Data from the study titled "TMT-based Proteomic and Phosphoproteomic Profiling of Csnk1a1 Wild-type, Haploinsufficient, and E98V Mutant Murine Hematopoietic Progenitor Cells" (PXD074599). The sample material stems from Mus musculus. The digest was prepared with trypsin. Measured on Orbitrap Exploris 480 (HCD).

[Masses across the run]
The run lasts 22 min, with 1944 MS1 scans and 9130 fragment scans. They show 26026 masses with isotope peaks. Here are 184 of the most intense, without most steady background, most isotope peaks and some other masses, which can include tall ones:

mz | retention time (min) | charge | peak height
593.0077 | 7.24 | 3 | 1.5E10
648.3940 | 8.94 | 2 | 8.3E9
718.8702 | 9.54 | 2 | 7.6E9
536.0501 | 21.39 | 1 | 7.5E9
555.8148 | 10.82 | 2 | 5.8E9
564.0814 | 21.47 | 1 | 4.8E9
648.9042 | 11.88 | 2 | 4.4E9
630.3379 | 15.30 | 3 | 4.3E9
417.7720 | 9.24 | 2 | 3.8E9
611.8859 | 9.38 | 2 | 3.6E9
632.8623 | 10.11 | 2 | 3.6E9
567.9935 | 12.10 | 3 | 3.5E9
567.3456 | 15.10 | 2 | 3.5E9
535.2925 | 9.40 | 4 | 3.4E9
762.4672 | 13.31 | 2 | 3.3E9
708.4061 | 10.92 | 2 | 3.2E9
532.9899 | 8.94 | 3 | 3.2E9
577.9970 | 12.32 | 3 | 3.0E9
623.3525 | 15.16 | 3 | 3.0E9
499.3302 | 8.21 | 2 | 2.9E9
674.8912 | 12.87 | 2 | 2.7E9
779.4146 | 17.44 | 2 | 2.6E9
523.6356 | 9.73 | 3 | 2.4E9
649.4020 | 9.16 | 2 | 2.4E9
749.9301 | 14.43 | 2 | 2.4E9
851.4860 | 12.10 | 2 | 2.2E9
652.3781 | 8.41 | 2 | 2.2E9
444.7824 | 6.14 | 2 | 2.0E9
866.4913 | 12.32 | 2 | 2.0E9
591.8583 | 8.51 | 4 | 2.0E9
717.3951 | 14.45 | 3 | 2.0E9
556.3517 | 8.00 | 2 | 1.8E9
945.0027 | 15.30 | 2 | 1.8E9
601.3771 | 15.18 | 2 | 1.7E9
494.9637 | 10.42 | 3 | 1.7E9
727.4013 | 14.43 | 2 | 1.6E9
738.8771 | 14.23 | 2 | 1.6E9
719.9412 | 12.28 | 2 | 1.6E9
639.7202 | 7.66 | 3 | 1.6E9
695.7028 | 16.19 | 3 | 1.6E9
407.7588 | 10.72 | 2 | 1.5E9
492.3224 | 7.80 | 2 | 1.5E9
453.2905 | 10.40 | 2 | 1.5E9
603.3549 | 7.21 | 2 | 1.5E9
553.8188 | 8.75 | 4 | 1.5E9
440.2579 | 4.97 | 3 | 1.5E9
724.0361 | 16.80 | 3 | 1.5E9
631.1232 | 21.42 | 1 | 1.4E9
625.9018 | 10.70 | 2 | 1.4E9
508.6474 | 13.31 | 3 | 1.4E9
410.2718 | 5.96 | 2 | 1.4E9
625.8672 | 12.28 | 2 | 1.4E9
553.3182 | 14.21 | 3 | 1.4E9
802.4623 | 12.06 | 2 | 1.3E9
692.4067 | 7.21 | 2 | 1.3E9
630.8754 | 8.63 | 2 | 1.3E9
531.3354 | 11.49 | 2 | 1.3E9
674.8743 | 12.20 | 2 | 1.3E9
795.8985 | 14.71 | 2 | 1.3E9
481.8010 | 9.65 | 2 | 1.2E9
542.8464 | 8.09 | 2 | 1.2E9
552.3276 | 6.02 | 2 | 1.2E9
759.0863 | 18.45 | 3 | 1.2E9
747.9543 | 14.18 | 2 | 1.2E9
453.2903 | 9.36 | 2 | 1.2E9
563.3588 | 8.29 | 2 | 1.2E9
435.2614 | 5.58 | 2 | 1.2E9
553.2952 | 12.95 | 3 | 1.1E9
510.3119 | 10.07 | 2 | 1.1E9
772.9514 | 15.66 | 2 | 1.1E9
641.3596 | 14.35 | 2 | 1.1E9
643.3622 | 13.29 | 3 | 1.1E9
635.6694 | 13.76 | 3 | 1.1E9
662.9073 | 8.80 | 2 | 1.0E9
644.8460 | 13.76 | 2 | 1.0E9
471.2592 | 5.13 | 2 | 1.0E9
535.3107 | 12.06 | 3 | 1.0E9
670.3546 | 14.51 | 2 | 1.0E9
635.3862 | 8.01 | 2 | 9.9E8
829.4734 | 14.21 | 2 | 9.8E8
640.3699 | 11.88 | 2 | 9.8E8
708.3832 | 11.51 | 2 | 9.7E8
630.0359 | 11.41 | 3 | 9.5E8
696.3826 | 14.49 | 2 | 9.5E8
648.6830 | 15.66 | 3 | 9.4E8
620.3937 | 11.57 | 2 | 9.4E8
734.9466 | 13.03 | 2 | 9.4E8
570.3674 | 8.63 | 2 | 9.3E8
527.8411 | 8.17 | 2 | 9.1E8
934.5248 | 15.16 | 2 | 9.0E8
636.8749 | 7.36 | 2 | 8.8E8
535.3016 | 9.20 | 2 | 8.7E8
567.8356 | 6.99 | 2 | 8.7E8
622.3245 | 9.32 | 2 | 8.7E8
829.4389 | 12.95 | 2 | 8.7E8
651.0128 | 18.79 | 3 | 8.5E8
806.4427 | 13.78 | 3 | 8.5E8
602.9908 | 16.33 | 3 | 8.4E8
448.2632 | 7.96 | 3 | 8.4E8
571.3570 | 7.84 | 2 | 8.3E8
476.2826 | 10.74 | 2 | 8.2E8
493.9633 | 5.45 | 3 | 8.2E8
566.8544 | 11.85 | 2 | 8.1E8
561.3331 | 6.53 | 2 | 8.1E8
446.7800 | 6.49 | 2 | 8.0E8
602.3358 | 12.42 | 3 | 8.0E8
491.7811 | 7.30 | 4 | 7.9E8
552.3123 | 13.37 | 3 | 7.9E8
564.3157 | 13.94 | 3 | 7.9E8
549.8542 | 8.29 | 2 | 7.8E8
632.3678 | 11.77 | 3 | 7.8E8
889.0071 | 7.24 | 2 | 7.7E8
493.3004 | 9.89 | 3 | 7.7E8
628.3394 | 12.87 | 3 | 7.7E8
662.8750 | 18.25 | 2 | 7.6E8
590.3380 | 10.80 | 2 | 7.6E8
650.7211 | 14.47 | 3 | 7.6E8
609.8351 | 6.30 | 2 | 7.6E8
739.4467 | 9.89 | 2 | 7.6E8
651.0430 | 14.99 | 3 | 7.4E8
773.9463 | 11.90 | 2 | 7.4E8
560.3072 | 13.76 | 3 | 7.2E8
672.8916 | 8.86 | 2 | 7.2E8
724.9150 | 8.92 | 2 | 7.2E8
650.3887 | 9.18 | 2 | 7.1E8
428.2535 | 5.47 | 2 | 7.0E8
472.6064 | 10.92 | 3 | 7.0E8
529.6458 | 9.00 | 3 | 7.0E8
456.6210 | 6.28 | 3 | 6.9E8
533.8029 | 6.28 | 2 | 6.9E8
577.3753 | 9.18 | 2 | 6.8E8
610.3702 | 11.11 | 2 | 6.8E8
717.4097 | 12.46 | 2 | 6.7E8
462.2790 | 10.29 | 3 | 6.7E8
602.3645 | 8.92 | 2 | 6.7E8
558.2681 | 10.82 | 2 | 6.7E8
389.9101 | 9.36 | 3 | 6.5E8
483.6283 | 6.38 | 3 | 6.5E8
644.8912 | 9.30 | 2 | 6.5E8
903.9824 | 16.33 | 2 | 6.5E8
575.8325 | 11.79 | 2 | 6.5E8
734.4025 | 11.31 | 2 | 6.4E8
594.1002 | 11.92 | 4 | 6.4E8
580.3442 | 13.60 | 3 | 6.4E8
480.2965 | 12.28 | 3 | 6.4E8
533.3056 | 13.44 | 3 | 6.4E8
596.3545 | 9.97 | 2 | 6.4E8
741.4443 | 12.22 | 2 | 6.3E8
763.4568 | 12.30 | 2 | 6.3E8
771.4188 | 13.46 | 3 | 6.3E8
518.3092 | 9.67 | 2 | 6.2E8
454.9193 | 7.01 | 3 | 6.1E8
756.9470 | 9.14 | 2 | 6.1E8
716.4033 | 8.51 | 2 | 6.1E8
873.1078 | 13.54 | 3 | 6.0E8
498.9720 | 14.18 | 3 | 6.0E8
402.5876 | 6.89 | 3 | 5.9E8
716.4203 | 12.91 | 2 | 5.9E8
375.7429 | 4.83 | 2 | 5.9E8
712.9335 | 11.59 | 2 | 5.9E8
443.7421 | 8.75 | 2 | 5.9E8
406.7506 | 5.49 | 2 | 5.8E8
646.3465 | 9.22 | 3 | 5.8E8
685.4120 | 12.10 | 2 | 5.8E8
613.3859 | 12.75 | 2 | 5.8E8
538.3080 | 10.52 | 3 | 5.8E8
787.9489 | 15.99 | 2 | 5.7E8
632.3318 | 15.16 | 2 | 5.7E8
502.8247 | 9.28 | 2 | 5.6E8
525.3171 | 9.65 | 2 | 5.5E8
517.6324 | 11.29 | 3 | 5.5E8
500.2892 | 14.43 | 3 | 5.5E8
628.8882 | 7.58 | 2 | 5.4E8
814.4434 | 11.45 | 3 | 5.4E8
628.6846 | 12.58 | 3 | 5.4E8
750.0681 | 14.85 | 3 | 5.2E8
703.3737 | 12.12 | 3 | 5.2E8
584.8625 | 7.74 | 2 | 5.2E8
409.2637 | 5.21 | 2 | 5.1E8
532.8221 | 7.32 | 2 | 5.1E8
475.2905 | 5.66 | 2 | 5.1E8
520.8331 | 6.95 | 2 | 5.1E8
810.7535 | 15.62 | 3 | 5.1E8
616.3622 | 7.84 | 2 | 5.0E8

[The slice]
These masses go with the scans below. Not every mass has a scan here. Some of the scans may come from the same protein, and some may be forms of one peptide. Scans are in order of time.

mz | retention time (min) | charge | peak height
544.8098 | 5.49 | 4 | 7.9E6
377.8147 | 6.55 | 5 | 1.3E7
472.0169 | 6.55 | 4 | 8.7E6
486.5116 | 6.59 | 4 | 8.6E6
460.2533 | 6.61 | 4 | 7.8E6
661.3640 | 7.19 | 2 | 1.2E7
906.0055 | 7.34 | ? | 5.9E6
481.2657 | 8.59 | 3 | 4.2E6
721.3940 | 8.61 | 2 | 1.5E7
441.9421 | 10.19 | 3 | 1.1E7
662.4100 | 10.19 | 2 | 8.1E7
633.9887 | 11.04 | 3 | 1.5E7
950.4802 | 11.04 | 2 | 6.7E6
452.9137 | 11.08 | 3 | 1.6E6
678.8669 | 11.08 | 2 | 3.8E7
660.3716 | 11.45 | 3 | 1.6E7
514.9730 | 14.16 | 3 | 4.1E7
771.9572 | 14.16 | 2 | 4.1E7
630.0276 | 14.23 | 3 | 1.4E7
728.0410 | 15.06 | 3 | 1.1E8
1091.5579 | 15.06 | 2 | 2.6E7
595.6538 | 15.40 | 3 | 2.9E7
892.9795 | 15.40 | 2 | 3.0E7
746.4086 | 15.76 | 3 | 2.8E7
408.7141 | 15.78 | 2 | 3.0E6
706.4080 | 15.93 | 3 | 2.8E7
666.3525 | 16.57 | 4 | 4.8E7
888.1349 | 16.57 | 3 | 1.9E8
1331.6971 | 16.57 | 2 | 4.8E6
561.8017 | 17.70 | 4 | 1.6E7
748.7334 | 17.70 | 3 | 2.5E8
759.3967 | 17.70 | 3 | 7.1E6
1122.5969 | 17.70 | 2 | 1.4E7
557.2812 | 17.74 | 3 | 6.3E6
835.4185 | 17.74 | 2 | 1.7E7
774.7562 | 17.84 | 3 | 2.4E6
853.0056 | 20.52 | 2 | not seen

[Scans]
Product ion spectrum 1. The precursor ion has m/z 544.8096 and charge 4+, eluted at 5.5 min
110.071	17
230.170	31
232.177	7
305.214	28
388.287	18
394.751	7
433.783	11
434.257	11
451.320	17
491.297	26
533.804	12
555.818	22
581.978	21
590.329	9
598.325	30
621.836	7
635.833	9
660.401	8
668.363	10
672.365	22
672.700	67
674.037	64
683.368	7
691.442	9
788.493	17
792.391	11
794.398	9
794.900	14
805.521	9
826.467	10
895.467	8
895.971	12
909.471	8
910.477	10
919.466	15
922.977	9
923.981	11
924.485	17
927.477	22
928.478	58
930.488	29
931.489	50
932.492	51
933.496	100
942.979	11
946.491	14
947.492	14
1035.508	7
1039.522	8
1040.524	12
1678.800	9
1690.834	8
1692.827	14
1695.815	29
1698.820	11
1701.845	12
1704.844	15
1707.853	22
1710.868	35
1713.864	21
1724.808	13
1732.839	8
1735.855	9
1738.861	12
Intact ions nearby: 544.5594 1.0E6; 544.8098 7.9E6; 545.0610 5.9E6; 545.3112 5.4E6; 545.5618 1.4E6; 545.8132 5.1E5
Sequence: (tmtpro)-EK(tmtpro)DEC(cam)TPTRK(tmtpro) (confidence 0.90)
Interpreted peaks: 305.21 [tag ion], 394.75 [y4-NH3 2+], 433.78 [b2 2+], 434.26 [b1], 451.32 [y1], 491.30 [b3 2+], 533.80 [y6 2+], 555.82 [b4 2+], 598.33 [y7 2+], 635.83 [b5 2+], 691.44 [y3-NH3], 788.49 [y4-NH3], 805.52 [y4]

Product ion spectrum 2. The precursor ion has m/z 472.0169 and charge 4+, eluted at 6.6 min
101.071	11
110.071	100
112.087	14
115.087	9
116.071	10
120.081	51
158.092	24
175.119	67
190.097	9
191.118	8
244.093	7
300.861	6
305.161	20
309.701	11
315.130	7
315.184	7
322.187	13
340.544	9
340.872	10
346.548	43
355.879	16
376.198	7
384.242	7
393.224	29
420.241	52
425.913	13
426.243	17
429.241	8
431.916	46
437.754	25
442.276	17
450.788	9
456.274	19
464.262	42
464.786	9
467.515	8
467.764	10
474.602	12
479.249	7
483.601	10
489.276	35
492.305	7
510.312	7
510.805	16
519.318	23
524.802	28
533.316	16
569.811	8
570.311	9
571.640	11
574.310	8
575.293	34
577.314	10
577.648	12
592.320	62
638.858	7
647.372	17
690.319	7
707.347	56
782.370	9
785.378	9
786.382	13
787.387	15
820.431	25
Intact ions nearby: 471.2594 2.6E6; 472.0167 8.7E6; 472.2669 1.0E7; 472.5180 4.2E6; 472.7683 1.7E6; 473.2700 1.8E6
Sequence: (tmtpro)-DRRPVHLDQAAFR (confidence 0.99)
Interpreted peaks: 101.07 [immonium Q], 110.07 [immonium H], 112.09 [immonium R-NH3], 120.08 [immonium F], 158.09 [y1-NH3], 175.12 [y1], 244.09 [internal-DQ], 305.16 [y2-NH3], 315.13 [internal-DQA], 322.19 [y2], 355.88 [b6 3+], 376.20 [y3-NH3], 393.22 [y3], 420.24 [b1], 431.92 [b8 3+], 456.27 [b5-NH3 2+], 464.26 [y4], 464.79 [b5 2+], 467.52 [precursor-H2O 4+], 467.76 [precursor-NH3 4+], 474.60 [b9 3+], 479.25 [y8 2+], 489.28 [y12 3+], 524.80 [b6-NH3 2+], 533.32 [b6 2+], 575.29 [y5-NH3], 577.31 [y10 2+], 592.32 [y5], 638.86 [b8-NH3 2+], 647.37 [b8 2+], 690.32 [y6-NH3], 707.35 [y6], 820.43 [y7]

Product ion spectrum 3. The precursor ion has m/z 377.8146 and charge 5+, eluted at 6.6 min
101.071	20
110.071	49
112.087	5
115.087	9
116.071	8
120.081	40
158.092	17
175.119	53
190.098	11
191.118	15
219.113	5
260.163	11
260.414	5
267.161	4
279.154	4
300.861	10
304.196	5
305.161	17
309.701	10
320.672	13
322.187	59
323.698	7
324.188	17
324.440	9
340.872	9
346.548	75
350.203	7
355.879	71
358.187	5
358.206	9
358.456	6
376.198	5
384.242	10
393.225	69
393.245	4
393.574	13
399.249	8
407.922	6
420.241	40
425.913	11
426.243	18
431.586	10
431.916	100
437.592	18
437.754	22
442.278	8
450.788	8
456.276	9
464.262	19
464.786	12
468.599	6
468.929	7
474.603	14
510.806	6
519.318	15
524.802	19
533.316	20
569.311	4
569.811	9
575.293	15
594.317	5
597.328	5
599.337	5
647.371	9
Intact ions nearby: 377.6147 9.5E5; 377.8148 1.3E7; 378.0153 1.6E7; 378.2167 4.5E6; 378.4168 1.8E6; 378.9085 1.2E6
The same neutral mass as scan 2, at another charge and at about the same time. The peaks in common include that scan's b6 3+, b8 2+, b8 3+, b9 3+, y1, y2, y3 and y4.
Sequence: (tmtpro)-DRRPVHLDQAAFR (confidence 0.99)
Interpreted peaks: 101.07 [immonium Q], 110.07 [immonium H], 112.09 [immonium R-NH3], 120.08 [immonium F], 158.09 [y1-NH3], 175.12 [y1], 191.12 [internal-AF-CO], 219.11 [internal-AF], 305.16 [y2-NH3], 322.19 [y2], 355.88 [b6 3+], 376.20 [y3-NH3], 393.23 [y3], 393.57 [b7 3+], 420.24 [b1], 431.92 [b8 3+], 456.28 [b5-NH3 2+], 464.26 [y4], 464.79 [b5 2+], 474.60 [b9 3+], 524.80 [b6-NH3 2+], 533.32 [b6 2+], 575.29 [y5-NH3], 647.37 [b8 2+]

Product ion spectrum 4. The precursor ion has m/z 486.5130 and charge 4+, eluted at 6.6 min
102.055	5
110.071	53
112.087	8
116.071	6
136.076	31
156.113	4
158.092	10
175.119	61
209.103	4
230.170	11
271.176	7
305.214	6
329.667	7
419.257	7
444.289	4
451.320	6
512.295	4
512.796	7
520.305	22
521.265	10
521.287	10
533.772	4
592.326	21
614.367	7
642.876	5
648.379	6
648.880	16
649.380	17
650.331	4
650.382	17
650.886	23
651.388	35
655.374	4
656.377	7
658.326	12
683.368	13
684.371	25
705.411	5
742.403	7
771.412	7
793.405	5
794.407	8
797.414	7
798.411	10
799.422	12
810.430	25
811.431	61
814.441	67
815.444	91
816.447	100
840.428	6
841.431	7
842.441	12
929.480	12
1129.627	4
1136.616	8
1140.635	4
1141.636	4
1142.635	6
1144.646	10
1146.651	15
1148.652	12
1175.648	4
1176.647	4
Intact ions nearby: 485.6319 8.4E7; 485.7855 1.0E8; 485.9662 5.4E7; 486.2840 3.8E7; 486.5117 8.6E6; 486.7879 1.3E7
Sequence: (tmtpro)-TDALTAHSAIHGTTSR (confidence 0.99)
Interpreted peaks: 110.07 [immonium H], 112.09 [immonium R-NH3], 158.09 [y1-NH3], 175.12 [y1], 305.21 [tag ion], 329.67 [y6 2+], 521.27 [y5], 521.29 [b2], 533.77 [y10 2+], 592.33 [b3], 658.33 [y6], 705.41 [b4], 771.41 [y7], 842.44 [y8], 929.48 [y9]

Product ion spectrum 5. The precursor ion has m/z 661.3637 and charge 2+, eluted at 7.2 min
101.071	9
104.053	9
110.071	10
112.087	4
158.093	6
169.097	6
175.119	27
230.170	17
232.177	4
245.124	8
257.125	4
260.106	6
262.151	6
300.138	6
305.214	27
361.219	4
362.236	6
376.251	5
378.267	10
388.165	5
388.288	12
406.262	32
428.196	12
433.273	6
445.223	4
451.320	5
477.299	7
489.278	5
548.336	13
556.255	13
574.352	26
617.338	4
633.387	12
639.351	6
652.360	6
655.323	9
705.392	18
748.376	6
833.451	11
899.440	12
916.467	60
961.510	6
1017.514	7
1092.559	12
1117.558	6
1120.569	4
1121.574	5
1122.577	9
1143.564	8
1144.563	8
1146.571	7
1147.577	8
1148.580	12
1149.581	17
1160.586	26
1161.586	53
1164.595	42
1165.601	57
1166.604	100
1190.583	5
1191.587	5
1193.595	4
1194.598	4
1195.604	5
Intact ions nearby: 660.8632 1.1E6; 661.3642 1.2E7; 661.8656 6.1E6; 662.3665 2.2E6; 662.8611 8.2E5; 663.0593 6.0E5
Sequence: (tmtpro)-TPAMQQVSR (confidence 0.99)
Interpreted peaks: 101.07 [immonium Q], 104.05 [immonium M], 112.09 [immonium R-NH3], 158.09 [y1-NH3], 175.12 [y1], 245.12 [y2-NH3], 262.15 [y2], 300.14 [internal-PAM], 305.21 [tag ion], 361.22 [y3], 378.27 [a1], 388.17 [internal-MQQ], 406.26 [b1], 428.20 [internal-PAMQ], 489.28 [y4], 556.26 [internal-PAMQQ], 574.35 [b3], 617.34 [y5], 652.36 [precursor-H2O 2+], 655.32 [internal-PAMQQV], 705.39 [b4], 748.38 [y6], 833.45 [b5], 899.44 [y8-NH3], 916.47 [y8], 961.51 [b6]

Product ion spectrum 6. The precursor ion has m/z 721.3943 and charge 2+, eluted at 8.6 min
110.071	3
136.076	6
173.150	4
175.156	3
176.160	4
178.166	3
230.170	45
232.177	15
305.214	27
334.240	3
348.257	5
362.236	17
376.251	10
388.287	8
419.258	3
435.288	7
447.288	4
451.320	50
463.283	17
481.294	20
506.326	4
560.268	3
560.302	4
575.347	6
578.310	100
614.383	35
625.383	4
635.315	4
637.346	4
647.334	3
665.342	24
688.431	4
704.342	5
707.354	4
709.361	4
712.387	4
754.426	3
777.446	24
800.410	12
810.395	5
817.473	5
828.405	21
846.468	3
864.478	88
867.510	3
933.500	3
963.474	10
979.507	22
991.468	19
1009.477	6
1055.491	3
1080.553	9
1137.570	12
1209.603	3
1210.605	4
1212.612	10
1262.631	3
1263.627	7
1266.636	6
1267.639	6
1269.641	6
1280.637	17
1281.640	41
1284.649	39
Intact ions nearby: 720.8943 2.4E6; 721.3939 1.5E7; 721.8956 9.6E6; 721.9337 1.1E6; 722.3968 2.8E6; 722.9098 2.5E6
Sequence: (tmtpro)-GTN(deam)SYYK(tmtpro) (confidence 0.99)
Interpreted peaks: 136.08 [immonium Y], 305.21 [tag ion], 334.24 [a1], 362.24 [b1], 435.29 [a2], 451.32 [y1], 463.28 [b2], 560.30 [b3-H2O], 578.31 [b3], 614.38 [y2], 637.35 [a4], 647.33 [b4-H2O], 665.34 [b4], 712.39 [precursor-H2O 2+], 777.45 [y3], 800.41 [a5], 810.40 [b5-H2O], 828.41 [b5], 846.47 [y4-H2O], 864.48 [y4], 963.47 [a6], 979.51 [y5], 991.47 [b6], 1080.55 [y6]

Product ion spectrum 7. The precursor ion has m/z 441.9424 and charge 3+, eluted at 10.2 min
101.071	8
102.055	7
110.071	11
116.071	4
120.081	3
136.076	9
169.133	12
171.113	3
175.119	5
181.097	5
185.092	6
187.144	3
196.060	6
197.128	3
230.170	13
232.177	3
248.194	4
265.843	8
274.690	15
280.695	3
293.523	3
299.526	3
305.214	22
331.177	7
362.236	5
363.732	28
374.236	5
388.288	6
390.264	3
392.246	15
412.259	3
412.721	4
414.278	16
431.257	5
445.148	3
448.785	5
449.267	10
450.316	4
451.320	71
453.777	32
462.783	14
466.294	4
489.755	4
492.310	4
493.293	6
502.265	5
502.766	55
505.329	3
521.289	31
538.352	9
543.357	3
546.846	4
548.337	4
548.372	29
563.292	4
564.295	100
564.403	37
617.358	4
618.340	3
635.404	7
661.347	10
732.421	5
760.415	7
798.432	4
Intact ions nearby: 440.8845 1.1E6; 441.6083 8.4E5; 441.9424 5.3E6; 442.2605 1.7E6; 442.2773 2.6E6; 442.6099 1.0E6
Sequence: (tmtpro)-GSDPVLK(tmtpro) (confidence 0.98)
Interpreted peaks: 305.21 [tag ion], 362.24 [b1], 431.26 [b2-H2O], 449.27 [b2], 451.32 [y1], 564.30 [b3], 564.40 [y2], 661.35 [b4], 732.42 [a5], 760.42 [b5]

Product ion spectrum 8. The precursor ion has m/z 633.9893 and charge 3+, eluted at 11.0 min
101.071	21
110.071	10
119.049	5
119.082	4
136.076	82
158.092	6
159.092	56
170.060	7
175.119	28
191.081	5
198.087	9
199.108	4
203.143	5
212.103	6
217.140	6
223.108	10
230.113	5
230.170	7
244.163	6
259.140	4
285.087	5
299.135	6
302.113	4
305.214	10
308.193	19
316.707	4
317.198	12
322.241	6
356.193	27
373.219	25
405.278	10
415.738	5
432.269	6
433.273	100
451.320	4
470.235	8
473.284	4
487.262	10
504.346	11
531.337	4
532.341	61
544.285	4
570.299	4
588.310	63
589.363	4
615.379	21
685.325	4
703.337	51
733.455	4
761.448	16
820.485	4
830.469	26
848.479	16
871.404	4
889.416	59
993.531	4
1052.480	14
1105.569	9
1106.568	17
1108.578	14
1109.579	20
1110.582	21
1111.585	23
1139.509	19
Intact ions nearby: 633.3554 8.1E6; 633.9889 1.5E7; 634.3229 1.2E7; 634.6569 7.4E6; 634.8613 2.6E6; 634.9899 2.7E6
Sequence: (tmtpro)-QVTQSYWDTNPTR (confidence 0.99)
Interpreted peaks: 101.07 [immonium Q], 136.08 [immonium Y], 158.09 [y1-NH3], 159.09 [immonium W], 175.12 [y1], 199.11 [internal-PT], 212.10 [internal-NP], 230.11 [internal-TQ], 259.14 [y2-NH3], 302.11 [internal-WD], 305.21 [tag ion], 356.19 [y3-NH3], 373.22 [y3], 405.28 [a1], 433.27 [b1], 470.24 [y4-NH3], 487.26 [y4], 504.35 [a2], 532.34 [b2], 570.30 [y5-H2O], 588.31 [y5], 615.38 [b3-H2O], 685.33 [y6-H2O], 703.34 [y6], 733.46 [a4], 761.45 [b4], 820.49 [a5], 830.47 [b5-H2O], 848.48 [b5], 871.40 [y7-H2O], 889.42 [y7], 993.53 [b6-H2O], 1052.48 [y8], 1139.51 [y9]

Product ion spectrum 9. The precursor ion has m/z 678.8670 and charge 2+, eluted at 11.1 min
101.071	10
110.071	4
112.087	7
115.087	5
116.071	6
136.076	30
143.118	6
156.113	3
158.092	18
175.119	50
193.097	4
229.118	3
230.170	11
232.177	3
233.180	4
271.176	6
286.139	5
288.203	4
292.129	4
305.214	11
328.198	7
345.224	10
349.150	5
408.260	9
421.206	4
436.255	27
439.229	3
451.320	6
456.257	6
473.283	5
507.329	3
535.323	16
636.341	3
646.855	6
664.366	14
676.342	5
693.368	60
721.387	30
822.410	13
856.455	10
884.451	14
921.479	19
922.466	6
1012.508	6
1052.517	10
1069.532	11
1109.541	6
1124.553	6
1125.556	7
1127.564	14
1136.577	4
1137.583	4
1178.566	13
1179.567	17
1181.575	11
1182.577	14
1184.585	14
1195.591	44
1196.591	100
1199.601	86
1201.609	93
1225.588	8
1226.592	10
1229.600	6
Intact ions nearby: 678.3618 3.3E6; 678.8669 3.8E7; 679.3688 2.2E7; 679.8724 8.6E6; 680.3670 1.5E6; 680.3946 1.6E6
Sequence: (tmtpro)-MVEGYQGLR (confidence 0.99)
Interpreted peaks: 101.07 [immonium Q], 112.09 [immonium R-NH3], 136.08 [immonium Y], 158.09 [y1-NH3], 175.12 [y1], 271.18 [y2-NH3], 286.14 [internal-VEG], 288.20 [y2], 305.21 [tag ion], 328.20 [y3-NH3], 345.22 [y3], 349.15 [internal-GYQ], 408.26 [a1], 436.26 [b1], 456.26 [y4-NH3], 473.28 [y4], 507.33 [a2], 535.32 [b2], 636.34 [y5], 664.37 [b3], 676.34 [y6-NH3], 693.37 [y6], 721.39 [b4], 822.41 [y7], 856.46 [a5], 884.45 [b5], 921.48 [y8], 1012.51 [b6], 1069.53 [b7]

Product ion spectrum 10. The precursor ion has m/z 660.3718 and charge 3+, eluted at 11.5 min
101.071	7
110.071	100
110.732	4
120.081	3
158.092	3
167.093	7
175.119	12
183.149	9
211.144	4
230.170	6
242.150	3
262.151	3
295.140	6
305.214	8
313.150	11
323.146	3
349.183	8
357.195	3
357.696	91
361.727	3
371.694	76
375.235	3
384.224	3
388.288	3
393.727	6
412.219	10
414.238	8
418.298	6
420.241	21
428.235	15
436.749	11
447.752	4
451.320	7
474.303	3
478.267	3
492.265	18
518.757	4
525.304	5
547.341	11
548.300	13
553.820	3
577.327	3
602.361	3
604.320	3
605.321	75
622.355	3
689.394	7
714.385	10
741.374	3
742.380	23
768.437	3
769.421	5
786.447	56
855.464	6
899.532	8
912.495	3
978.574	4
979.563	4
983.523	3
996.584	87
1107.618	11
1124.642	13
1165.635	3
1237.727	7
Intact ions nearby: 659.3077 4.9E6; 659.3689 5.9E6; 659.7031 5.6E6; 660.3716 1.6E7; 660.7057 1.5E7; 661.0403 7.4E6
Sequence: (tmtpro)-DQGHLQPLPSQVLSR (confidence 0.99)
Interpreted peaks: 101.07 [immonium Q], 110.07 [immonium H], 158.09 [y1-NH3], 175.12 [y1], 183.15 [internal-PL-CO], 211.14 [internal-PL], 242.15 [internal-LQ], 262.15 [y2], 295.14 [internal-PSQ-H2O], 305.21 [tag ion], 313.15 [internal-PSQ], 323.15 [internal-QGH], 371.69 [b4 2+], 375.24 [y3], 393.73 [y7 2+], 412.22 [internal-PSQV], 420.24 [b1], 428.24 [b5 2+], 474.30 [y4], 492.27 [b6 2+], 525.30 [internal-PSQVL], 548.30 [b2], 553.82 [y10-H2O 2+], 577.33 [a3], 602.36 [y5], 605.32 [b3], 622.36 [internal-PLPSQV], 689.39 [y6], 714.39 [a4], 742.38 [b4], 768.44 [y7-H2O], 769.42 [y7-NH3], 786.45 [y7], 855.46 [b5], 899.53 [y8], 978.57 [y9-H2O], 979.56 [y9-NH3], 983.52 [b6], 996.58 [y9], 1107.62 [y10-NH3], 1124.64 [y10], 1237.73 [y11]

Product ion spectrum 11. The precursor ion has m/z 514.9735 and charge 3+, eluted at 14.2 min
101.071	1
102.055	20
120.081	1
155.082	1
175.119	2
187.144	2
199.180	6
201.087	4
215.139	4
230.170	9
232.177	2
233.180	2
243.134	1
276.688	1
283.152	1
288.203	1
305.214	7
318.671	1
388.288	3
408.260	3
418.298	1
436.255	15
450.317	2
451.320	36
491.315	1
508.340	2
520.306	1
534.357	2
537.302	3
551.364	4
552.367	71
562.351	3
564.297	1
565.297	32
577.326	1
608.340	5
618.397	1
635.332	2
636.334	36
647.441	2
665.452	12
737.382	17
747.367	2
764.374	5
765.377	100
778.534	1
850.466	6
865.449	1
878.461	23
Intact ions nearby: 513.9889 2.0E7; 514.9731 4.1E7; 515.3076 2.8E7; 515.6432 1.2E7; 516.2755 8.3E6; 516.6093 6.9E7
Sequence: (tmtpro)-MEAELITK(tmtpro) (confidence 0.99)
Interpreted peaks: 102.06 [immonium E], 187.14 [internal-IT-CO], 201.09 [internal-EA], 215.14 [internal-IT], 243.13 [internal-EL], 276.69 [y2 2+], 305.21 [tag ion], 408.26 [a1], 436.26 [b1], 451.32 [y1], 534.36 [y2-H2O], 537.30 [a2], 552.37 [y2], 565.30 [b2], 608.34 [a3], 636.33 [b3], 647.44 [y3-H2O], 665.45 [y3], 737.38 [a4], 747.37 [b4-H2O], 765.38 [b4], 778.53 [y4], 850.47 [a5], 878.46 [b5]

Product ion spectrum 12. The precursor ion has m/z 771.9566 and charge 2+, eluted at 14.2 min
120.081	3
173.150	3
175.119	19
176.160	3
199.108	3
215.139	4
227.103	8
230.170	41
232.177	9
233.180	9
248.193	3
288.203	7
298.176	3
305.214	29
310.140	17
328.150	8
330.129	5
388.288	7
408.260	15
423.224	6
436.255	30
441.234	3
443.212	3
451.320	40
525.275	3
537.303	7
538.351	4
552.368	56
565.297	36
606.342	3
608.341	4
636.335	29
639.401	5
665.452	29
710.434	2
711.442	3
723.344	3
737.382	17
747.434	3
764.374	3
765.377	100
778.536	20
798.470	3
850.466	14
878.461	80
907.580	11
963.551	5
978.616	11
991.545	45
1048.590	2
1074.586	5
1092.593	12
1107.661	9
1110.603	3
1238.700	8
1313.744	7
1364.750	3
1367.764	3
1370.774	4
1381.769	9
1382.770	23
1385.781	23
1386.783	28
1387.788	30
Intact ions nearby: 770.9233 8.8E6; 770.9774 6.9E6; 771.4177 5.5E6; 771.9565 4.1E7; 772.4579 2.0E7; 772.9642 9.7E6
Same neutral mass as scan 11, in a different charge state and at about the same time. Shared peaks include scan 11's b2, b3, b4, b5, y1, y2, y3 and y4.
Sequence: (tmtpro)-MEAELITK(tmtpro) (confidence 0.99)
Interpreted peaks: 215.14 [internal-IT], 305.21 [tag ion], 330.13 [internal-EAE], 408.26 [a1], 436.26 [b1], 443.21 [internal-EAEL], 451.32 [y1], 537.30 [a2], 552.37 [y2], 565.30 [b2], 608.34 [a3], 636.34 [b3], 665.45 [y3], 737.38 [a4], 765.38 [b4], 778.54 [y4], 850.47 [a5], 878.46 [b5], 907.58 [y5], 963.55 [a6], 978.62 [y6], 991.55 [b6], 1074.59 [b7-H2O], 1092.59 [b7], 1107.66 [y7]

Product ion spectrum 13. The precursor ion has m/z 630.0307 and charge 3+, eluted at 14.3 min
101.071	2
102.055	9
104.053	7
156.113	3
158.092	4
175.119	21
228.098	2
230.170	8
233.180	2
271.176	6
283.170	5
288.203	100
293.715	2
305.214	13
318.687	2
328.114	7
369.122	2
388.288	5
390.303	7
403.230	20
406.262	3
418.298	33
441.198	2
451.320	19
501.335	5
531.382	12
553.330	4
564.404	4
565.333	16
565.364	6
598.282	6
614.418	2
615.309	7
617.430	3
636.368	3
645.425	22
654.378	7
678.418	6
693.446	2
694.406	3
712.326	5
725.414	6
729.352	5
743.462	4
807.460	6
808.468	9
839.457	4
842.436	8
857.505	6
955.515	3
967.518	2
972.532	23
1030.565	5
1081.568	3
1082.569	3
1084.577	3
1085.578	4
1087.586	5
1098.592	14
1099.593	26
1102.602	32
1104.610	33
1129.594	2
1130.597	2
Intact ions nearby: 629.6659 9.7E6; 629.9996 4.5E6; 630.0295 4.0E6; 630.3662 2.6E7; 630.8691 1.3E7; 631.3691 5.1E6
Sequence: (tmtpro)-TFTANQIDEIK(tmtpro) (confidence 0.90)
Interpreted peaks: 101.07 [immonium Q], 102.06 [immonium E], 305.21 [tag ion], 406.26 [b1], 451.32 [y1], 553.33 [b2], 564.40 [y2], 636.37 [b3-H2O], 654.38 [b3], 693.45 [y3], 725.41 [b4], 808.47 [y4], 839.46 [b5], 967.52 [b6]

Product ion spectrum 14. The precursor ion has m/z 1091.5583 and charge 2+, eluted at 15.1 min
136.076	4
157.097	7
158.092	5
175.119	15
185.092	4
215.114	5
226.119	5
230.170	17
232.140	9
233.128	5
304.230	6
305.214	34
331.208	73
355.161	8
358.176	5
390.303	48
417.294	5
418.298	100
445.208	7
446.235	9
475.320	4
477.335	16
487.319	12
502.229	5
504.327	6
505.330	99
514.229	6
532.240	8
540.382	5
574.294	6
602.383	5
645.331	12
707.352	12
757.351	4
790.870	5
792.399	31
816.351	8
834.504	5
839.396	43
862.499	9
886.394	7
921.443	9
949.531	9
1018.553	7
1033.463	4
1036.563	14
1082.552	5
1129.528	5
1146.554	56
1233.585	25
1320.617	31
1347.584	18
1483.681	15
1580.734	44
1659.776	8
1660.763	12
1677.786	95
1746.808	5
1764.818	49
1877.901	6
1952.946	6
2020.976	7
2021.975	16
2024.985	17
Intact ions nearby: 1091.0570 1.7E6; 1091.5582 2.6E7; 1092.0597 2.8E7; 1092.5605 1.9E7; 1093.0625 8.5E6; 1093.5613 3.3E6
Sequence: (tmtpro)-LSPPYSSPQEFAQDVGR (confidence 0.99)
Interpreted peaks: 136.08 [immonium Y], 157.10 [internal-VG], 158.09 [y1-NH3], 175.12 [y1], 185.09 [internal-SP], 215.11 [y2-NH3], 226.12 [internal-PQ], 232.14 [y2], 305.21 [tag ion], 331.21 [y3], 355.16 [internal-PQE], 358.18 [internal-PPY], 390.30 [a1], 418.30 [b1], 445.21 [internal-SPPY], 446.24 [y4], 477.34 [a2], 487.32 [b2-H2O], 502.23 [internal-PQEF], 505.33 [b2], 532.24 [internal-PPYSS], 574.29 [y5], 602.38 [b3], 645.33 [y6], 790.87 [y14 2+], 792.40 [y7], 834.50 [a5], 839.40 [y15 2+], 862.50 [b5], 921.44 [y8], 949.53 [b6], 1018.55 [b7-H2O], 1036.56 [b7], 1082.55 [precursor-H2O 2+], 1129.53 [y10-NH3], 1146.55 [y10], 1233.59 [y11], 1320.62 [y12], 1483.68 [y13], 1580.73 [y14], 1659.78 [y15-H2O], 1660.76 [y15-NH3], 1677.79 [y15], 1746.81 [y16-H2O], 1764.82 [y16]

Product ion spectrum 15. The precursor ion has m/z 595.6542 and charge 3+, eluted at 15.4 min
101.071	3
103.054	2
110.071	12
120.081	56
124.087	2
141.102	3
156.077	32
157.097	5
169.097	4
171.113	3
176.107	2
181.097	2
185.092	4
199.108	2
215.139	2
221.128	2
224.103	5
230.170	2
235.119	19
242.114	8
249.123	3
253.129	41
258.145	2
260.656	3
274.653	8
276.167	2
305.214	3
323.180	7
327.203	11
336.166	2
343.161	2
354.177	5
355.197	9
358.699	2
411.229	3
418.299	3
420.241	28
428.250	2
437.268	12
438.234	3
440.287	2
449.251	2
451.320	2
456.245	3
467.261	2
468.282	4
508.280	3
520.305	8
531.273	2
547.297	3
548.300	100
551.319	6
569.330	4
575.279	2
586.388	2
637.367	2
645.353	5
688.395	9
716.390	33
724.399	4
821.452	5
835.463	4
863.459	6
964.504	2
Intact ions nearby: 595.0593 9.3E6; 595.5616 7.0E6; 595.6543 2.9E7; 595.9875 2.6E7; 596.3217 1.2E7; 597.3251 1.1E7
Sequence: (tmtpro)-DQPAFTPSGILTPH (confidence 0.99)
Interpreted peaks: 101.07 [immonium Q], 110.07 [immonium H], 120.08 [immonium F], 141.10 [internal-PA-CO], 156.08 [y1], 157.10 [internal-PS-CO], 169.10 [internal-PA], 171.11 [internal-GI], 181.10 [internal-TP-H2O], 185.09 [internal-PS], 199.11 [internal-TP], 215.14 [internal-LT], 221.13 [internal-FT-CO], 224.10 [internal-PSG-H2O], 235.12 [y2-H2O], 242.11 [internal-PSG], 249.12 [internal-FT], 253.13 [y2], 258.15 [internal-SGI], 305.21 [tag ion], 336.17 [y3-H2O], 343.16 [internal-TPSG], 354.18 [y3], 355.20 [internal-PSGI], 411.23 [y8 2+], 420.24 [b1], 449.25 [y4-H2O], 467.26 [y4], 468.28 [internal-PSGIL], 520.31 [a2], 531.27 [b2-NH3], 548.30 [b2], 569.33 [internal-PSGILT], 637.37 [y6], 645.35 [b3], 688.40 [a4], 716.39 [b4], 724.40 [y7], 821.45 [y8], 835.46 [a5], 863.46 [b5], 964.50 [b6]

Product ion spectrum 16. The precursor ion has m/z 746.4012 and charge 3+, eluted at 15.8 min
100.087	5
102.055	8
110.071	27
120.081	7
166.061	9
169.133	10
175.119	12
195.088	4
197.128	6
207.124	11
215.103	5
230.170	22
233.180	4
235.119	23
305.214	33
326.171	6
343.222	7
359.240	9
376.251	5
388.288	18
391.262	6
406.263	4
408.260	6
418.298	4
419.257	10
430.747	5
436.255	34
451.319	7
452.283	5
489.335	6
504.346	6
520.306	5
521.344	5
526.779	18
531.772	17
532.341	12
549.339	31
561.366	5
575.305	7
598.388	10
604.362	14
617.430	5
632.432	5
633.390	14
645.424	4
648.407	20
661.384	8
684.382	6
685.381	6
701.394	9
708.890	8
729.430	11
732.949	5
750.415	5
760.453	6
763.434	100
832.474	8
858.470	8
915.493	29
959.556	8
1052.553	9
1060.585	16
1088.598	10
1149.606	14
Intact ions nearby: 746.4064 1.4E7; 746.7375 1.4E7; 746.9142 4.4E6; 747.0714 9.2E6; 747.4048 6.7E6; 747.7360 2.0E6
Sequence: (tmtpro)-MIVDPVEPHGEMK(tmtpro)F (confidence 0.99)
Interpreted peaks: 102.06 [immonium E], 110.07 [immonium H], 120.08 [immonium F], 169.13 [internal-PV-CO], 195.09 [internal-HG], 197.13 [internal-PV], 207.12 [internal-PH-CO], 215.10 [internal-VD], 235.12 [internal-PH], 305.21 [tag ion], 326.17 [internal-PVE], 408.26 [a1], 436.26 [b1], 521.34 [a2], 526.78 [y6 2+], 549.34 [b2], 575.31 [y7 2+], 598.39 [y2], 648.41 [b3], 729.43 [y3], 750.42 [internal-GEMK(tmtpro)], 763.43 [b4], 858.47 [y4], 915.49 [y5], 959.56 [b6], 1052.55 [y6], 1088.60 [b7], 1149.61 [y7]

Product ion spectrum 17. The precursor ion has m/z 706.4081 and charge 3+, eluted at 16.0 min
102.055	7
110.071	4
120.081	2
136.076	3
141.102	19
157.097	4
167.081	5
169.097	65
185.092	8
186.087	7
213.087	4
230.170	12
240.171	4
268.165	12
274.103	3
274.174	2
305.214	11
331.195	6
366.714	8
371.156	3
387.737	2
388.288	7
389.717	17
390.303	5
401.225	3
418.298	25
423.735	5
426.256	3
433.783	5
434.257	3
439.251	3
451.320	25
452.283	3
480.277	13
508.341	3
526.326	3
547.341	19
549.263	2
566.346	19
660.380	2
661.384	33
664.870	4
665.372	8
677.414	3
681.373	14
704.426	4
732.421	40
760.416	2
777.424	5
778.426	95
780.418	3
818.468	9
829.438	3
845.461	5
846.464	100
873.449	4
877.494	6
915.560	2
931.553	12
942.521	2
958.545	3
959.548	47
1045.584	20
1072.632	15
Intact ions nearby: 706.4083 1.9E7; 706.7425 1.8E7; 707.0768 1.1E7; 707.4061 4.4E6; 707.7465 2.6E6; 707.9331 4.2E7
Sequence: (tmtpro)-IENANLIPAVPDDK(tmtpro) (confidence 0.99)
Interpreted peaks: 102.06 [immonium E], 141.10 [internal-PA-CO], 169.10 [internal-PA], 185.09 [internal-PD-CO], 186.09 [internal-NA], 213.09 [internal-PD], 268.17 [internal-PAV], 305.21 [tag ion], 389.72 [y4 2+], 390.30 [a1], 418.30 [b1], 439.25 [y5 2+], 451.32 [y1], 547.34 [b2], 566.35 [y2], 661.38 [b3], 681.37 [y3], 704.43 [a4], 732.42 [b4], 760.42 [y4-H2O], 777.42 [y12-NH3 2+], 778.43 [y4], 818.47 [a5], 829.44 [b5-NH3], 846.46 [b5], 877.49 [y5], 931.55 [a6], 942.52 [b6-NH3], 959.55 [b6], 1045.58 [y7], 1072.63 [b7]

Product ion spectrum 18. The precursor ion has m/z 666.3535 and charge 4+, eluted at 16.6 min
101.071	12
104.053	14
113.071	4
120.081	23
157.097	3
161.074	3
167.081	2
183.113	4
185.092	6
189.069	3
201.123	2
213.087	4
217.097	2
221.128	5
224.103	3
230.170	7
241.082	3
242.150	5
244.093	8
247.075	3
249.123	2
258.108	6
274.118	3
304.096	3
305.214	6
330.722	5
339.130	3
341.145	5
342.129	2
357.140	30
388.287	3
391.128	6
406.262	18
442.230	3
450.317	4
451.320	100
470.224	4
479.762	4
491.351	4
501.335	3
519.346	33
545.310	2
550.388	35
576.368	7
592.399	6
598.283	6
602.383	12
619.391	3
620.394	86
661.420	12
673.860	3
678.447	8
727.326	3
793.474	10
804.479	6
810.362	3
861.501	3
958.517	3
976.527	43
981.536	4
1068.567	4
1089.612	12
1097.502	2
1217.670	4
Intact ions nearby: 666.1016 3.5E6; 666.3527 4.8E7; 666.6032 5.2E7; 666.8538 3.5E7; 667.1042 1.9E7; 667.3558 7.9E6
Sequence: (tmtpro)-TLTPSGDLQETFSGMDQVK(tmtpro) (confidence 0.99)
Interpreted peaks: 101.07 [immonium Q], 104.05 [immonium M], 120.08 [immonium F], 157.10 [internal-PS-CO], 161.07 [internal-GM-CO], 167.08 [internal-PS-H2O], 185.09 [internal-PS], 189.07 [internal-GM], 221.13 [internal-TF-CO], 242.15 [internal-LQ], 244.09 [internal-DQ], 247.08 [internal-MD], 249.12 [internal-TF], 258.11 [internal-QE], 304.10 [internal-GMD], 305.21 [tag ion], 357.14 [internal-PSGD], 391.13 [internal-SGMD], 406.26 [b1], 451.32 [y1], 470.22 [internal-PSGDL], 491.35 [a2], 501.34 [b2-H2O], 519.35 [b2], 550.39 [y2], 592.40 [a3], 598.28 [internal-PSGDLQ], 602.38 [b3-H2O], 620.39 [b3], 661.42 [y3-NH3], 678.45 [y3], 793.47 [y4], 804.48 [b5], 861.50 [b6], 958.52 [b7-H2O], 976.53 [b7], 981.54 [y6], 1068.57 [y7], 1089.61 [b8], 1217.67 [b9]

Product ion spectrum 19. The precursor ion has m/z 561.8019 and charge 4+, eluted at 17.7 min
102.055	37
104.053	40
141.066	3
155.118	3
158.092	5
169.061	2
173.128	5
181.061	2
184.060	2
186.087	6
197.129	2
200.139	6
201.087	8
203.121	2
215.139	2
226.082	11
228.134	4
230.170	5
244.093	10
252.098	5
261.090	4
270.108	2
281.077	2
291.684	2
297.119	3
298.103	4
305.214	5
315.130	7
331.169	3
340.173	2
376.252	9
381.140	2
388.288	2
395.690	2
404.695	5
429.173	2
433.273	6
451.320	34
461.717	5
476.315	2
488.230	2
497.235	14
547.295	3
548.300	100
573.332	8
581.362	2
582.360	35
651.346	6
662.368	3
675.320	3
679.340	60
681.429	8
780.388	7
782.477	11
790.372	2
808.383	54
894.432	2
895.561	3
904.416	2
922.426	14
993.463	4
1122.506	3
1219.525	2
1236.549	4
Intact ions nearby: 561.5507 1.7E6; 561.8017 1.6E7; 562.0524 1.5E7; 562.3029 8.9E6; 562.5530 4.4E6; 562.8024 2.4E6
Sequence: (tmtpro)-AGDMENAENILTVMK(tmtpro) (confidence 0.99)
Interpreted peaks: 102.06 [immonium E], 104.05 [immonium M], 158.09 [internal-NA-CO], 186.09 [internal-NA], 197.13 [internal-LT-H2O], 200.14 [internal-NI-CO], 201.09 [internal-AE], 215.14 [internal-LT], 226.08 [internal-EN-H2O], 228.13 [internal-NI], 244.09 [internal-EN], 261.09 [internal-ME], 291.68 [y2 2+], 297.12 [internal-ENA-H2O], 305.21 [tag ion], 315.13 [internal-ENA], 376.25 [b1], 429.17 [internal-NAEN], 433.27 [b2], 451.32 [y1], 548.30 [b3], 582.36 [y2], 651.35 [a4], 679.34 [b4], 681.43 [y3], 780.39 [a5], 782.48 [y4], 790.37 [b5-H2O], 808.38 [b5], 894.43 [a6], 895.56 [y5], 904.42 [b6-H2O], 922.43 [b6], 993.46 [b7], 1122.51 [b8], 1219.53 [b9-NH3], 1236.55 [b9]

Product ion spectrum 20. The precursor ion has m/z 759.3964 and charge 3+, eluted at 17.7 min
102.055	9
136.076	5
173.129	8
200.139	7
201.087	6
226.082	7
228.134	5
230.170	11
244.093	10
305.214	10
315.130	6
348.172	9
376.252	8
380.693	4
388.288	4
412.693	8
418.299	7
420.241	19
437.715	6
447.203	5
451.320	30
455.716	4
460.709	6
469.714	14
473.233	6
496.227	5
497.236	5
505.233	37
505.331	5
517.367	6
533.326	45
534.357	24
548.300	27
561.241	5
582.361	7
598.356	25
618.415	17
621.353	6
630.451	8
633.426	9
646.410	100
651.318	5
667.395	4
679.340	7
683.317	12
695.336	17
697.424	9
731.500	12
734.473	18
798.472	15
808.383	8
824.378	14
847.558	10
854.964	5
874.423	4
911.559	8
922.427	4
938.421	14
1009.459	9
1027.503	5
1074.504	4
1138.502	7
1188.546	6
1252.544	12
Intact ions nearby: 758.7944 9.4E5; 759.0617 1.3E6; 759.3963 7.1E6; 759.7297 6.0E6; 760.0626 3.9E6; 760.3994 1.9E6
Compared with scan 19, this peptide measures about 31.99 Da heavier. The peaks in common include that scan's b1, b3 and y1.
Sequence: (tmtpro)-AGDM(ox)ENAENILTVM(ox)K(tmtpro) (confidence 0.99)
Interpreted peaks: 102.06 [immonium E], 305.21 [tag ion], 315.13 [internal-ENA], 376.25 [b1], 451.32 [y1], 534.36 [y2-CH4SO], 548.30 [b3], 598.36 [y2], 633.43 [y3-CH4SO], 695.34 [b4], 697.42 [y3], 734.47 [y4-CH4SO], 798.47 [y4], 824.38 [b5], 847.56 [y5-CH4SO], 874.42 [b6-CH4SO], 911.56 [y5], 938.42 [b6], 1009.46 [b7], 1074.50 [b8-CH4SO], 1138.50 [b8], 1188.55 [b9-CH4SO], 1252.54 [b9]

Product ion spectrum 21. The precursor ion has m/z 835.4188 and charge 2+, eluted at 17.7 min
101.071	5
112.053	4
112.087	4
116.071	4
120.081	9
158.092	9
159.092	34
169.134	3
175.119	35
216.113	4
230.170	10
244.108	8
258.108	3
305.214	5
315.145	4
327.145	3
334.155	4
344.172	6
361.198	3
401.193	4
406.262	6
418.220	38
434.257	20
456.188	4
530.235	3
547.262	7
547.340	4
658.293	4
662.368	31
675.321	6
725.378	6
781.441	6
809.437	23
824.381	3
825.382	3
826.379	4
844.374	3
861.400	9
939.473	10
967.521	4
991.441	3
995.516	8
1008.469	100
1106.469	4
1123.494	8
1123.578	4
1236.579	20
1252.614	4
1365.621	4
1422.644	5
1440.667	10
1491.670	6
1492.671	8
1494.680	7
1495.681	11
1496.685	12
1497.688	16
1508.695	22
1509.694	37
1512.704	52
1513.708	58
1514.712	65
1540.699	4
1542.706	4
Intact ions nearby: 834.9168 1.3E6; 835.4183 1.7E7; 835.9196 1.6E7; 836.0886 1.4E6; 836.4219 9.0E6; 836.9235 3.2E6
Sequence: (tmtpro)-ELDFWQEGWR (confidence 0.99)
Interpreted peaks: 101.07 [immonium Q], 112.09 [immonium R-NH3], 120.08 [immonium F], 158.09 [y1-NH3], 159.09 [immonium W], 175.12 [y1], 216.11 [internal-GW-CO], 244.11 [internal-GW], 258.11 [internal-QE], 305.21 [tag ion], 315.15 [internal-WQ], 334.16 [internal-FW], 344.17 [y2-NH3], 361.20 [y2], 401.19 [y3-NH3], 406.26 [a1], 418.22 [y3], 434.26 [b1], 530.24 [y4-NH3], 547.26 [y4], 547.34 [b2], 658.29 [y5-NH3], 662.37 [b3], 675.32 [y5], 781.44 [a4], 809.44 [b4], 844.37 [y6-NH3], 861.40 [y6], 967.52 [a5], 991.44 [y7-NH3], 995.52 [b5], 1008.47 [y7], 1106.47 [y8-NH3], 1123.49 [y8], 1123.58 [b6], 1236.58 [y9], 1252.61 [b7]

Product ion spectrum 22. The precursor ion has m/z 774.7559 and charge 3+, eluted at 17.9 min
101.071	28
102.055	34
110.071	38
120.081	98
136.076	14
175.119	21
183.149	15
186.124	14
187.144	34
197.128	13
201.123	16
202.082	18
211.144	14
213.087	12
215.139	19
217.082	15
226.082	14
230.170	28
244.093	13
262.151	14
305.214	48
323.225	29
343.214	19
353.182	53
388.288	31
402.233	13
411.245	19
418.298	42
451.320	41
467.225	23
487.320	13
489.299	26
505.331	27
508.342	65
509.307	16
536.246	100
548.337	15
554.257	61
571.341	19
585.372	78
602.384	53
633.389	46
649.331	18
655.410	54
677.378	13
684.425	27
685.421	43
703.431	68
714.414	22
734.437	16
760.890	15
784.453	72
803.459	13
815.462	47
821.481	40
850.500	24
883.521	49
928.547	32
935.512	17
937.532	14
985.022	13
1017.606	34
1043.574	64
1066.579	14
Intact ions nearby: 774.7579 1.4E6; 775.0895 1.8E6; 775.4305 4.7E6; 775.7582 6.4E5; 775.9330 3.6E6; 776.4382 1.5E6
Sequence: (tmtpro)-PSLTFSENVDLTEPIISR (confidence 0.99)
Interpreted peaks: 102.06 [immonium E], 120.08 [immonium F], 175.12 [y1], 262.15 [y2], 305.21 [tag ion], 489.30 [b2], 585.37 [y5], 602.38 [b3], 685.42 [b4-H2O], 703.43 [b4], 714.41 [y6], 815.46 [y7], 850.50 [b5], 928.55 [y8], 937.53 [b6], 1043.57 [y9], 1066.58 [b7]

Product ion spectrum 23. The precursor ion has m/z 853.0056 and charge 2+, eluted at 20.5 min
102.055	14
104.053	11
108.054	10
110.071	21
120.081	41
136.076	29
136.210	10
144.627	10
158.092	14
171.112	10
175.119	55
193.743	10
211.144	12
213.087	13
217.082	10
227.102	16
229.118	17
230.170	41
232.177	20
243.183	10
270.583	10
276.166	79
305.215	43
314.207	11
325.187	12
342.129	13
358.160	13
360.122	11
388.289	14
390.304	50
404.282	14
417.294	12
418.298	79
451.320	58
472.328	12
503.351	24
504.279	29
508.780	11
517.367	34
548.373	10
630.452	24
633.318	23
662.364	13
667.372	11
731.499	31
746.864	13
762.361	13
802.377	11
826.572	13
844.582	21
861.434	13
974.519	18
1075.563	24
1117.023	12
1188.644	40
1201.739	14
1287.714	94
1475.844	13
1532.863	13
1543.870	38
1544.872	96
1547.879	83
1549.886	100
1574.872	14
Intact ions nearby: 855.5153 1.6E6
Sequence: (tmtpro)-IVITIVEEVETR (confidence 0.99)
Interpreted peaks: 102.06 [immonium E], 158.09 [y1-NH3], 175.12 [y1], 229.12 [internal-VE], 276.17 [y2], 305.22 [tag ion], 314.21 [internal-VIT], 358.16 [internal-VEE], 390.30 [a1], 418.30 [b1], 504.28 [y4], 517.37 [b2], 630.45 [b3], 633.32 [y5], 731.50 [b4], 762.36 [y6], 826.57 [b5-H2O], 844.58 [b5], 861.43 [y7], 974.52 [y8], 1075.56 [y9], 1188.64 [y10], 1201.74 [b8], 1287.71 [y11]

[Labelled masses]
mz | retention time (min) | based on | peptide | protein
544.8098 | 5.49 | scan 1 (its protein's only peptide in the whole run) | (tmtpro)-EK(tmtpro)DEC(cam)TPTRK(tmtpro) | U2surp (rests on one peptide)
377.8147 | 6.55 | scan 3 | (tmtpro)-DRRPVHLDQAAFR | Xrn2
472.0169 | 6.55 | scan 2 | (tmtpro)-DRRPVHLDQAAFR | Xrn2
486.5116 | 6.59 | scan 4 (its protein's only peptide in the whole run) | (tmtpro)-TDALTAHSAIHGTTSR | Sun1 (rests on one peptide)
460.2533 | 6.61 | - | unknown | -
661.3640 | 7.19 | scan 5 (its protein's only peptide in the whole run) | (tmtpro)-TPAMQQVSR | Lhfpl2 (rests on one peptide)
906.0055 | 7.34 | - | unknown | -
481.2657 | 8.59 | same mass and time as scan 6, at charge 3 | (tmtpro)-GTN(deam)SYYK(tmtpro) | Parp1
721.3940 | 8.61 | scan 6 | (tmtpro)-GTN(deam)SYYK(tmtpro) | Parp1
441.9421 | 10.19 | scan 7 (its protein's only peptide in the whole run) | (tmtpro)-GSDPVLK(tmtpro) | Selenof (rests on one peptide)
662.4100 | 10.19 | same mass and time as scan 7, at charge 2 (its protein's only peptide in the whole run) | (tmtpro)-GSDPVLK(tmtpro) | Selenof (rests on one peptide)
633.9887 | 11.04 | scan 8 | (tmtpro)-QVTQSYWDTNPTR | Thbs1
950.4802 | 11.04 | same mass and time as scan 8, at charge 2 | (tmtpro)-QVTQSYWDTNPTR | Thbs1
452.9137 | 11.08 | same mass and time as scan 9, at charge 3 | (tmtpro)-MVEGYQGLR | Plec
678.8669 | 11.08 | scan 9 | (tmtpro)-MVEGYQGLR | Plec
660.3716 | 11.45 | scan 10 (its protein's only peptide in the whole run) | (tmtpro)-DQGHLQPLPSQVLSR | Elf4 (rests on one peptide)
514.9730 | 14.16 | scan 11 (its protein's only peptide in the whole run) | (tmtpro)-MEAELITK(tmtpro) | Nelfb (rests on one peptide)
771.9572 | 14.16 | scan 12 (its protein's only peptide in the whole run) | (tmtpro)-MEAELITK(tmtpro) | Nelfb (rests on one peptide)
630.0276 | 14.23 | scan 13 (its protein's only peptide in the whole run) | (tmtpro)-TFTANQIDEIK(tmtpro) | Actr6 (rests on one peptide)
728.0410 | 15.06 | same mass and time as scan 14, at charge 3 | (tmtpro)-LSPPYSSPQEFAQDVGR | Trim28
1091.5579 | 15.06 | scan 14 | (tmtpro)-LSPPYSSPQEFAQDVGR | Trim28
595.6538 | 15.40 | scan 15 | (tmtpro)-DQPAFTPSGILTPH | Xrn2
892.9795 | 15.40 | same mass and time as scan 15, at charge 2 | (tmtpro)-DQPAFTPSGILTPH | Xrn2
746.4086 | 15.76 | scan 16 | (tmtpro)-MIVDPVEPHGEMK(tmtpro)F | Trim28
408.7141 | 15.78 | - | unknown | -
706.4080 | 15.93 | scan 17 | (tmtpro)-IENANLIPAVPDDK(tmtpro) | Thbs1
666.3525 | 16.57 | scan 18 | (tmtpro)-TLTPSGDLQETFSGMDQVK(tmtpro) | Pitrm1
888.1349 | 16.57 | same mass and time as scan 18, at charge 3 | (tmtpro)-TLTPSGDLQETFSGMDQVK(tmtpro) | Pitrm1
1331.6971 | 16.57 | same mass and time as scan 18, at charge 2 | (tmtpro)-TLTPSGDLQETFSGMDQVK(tmtpro) | Pitrm1
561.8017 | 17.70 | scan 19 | (tmtpro)-AGDMENAENILTVMK(tmtpro) | Lrpprc
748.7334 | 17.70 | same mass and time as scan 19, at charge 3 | (tmtpro)-AGDMENAENILTVMK(tmtpro) | Lrpprc
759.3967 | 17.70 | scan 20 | (tmtpro)-AGDM(ox)ENAENILTVM(ox)K(tmtpro) | Lrpprc
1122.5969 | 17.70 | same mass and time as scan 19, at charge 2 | (tmtpro)-AGDMENAENILTVMK(tmtpro) | Lrpprc
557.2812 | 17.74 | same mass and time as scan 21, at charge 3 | (tmtpro)-ELDFWQEGWR | Pitrm1
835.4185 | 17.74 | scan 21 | (tmtpro)-ELDFWQEGWR | Pitrm1
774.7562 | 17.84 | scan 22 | (tmtpro)-PSLTFSENVDLTEPIISR | Mcm2
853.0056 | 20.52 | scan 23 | (tmtpro)-IVITIVEEVETR | Plec

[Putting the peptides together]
- Scans 2, 3 and 15: 2 peptides of 5'-3' exoribonuclease 2 (Xrn2, Q9DBR1). These scans cover residues 428-441 and 804-816 of its 951 residues.
- Scans 8 and 17: 2 peptides of Thrombospondin-1 (Thbs1, P35441). These scans cover residues 61-74 and 1042-1054 of its 1170 residues.
- Scans 9 and 23: 2 peptides of Plectin (Plec, Q9QXS1). These scans cover residues 319-327 and 3431-3442 of its 4691 residues.
- Scans 14 and 16: 2 peptides of Transcription intermediary factor 1-beta (Trim28, Q62318). These scans cover residues 379-392 and 751-767 of its 834 residues.
- Scans 18 and 21: 2 peptides of Presequence protease, mitochondrial (Pitrm1, Q8K411). These scans cover residues 174-183 and 729-747 of its 1036 residues.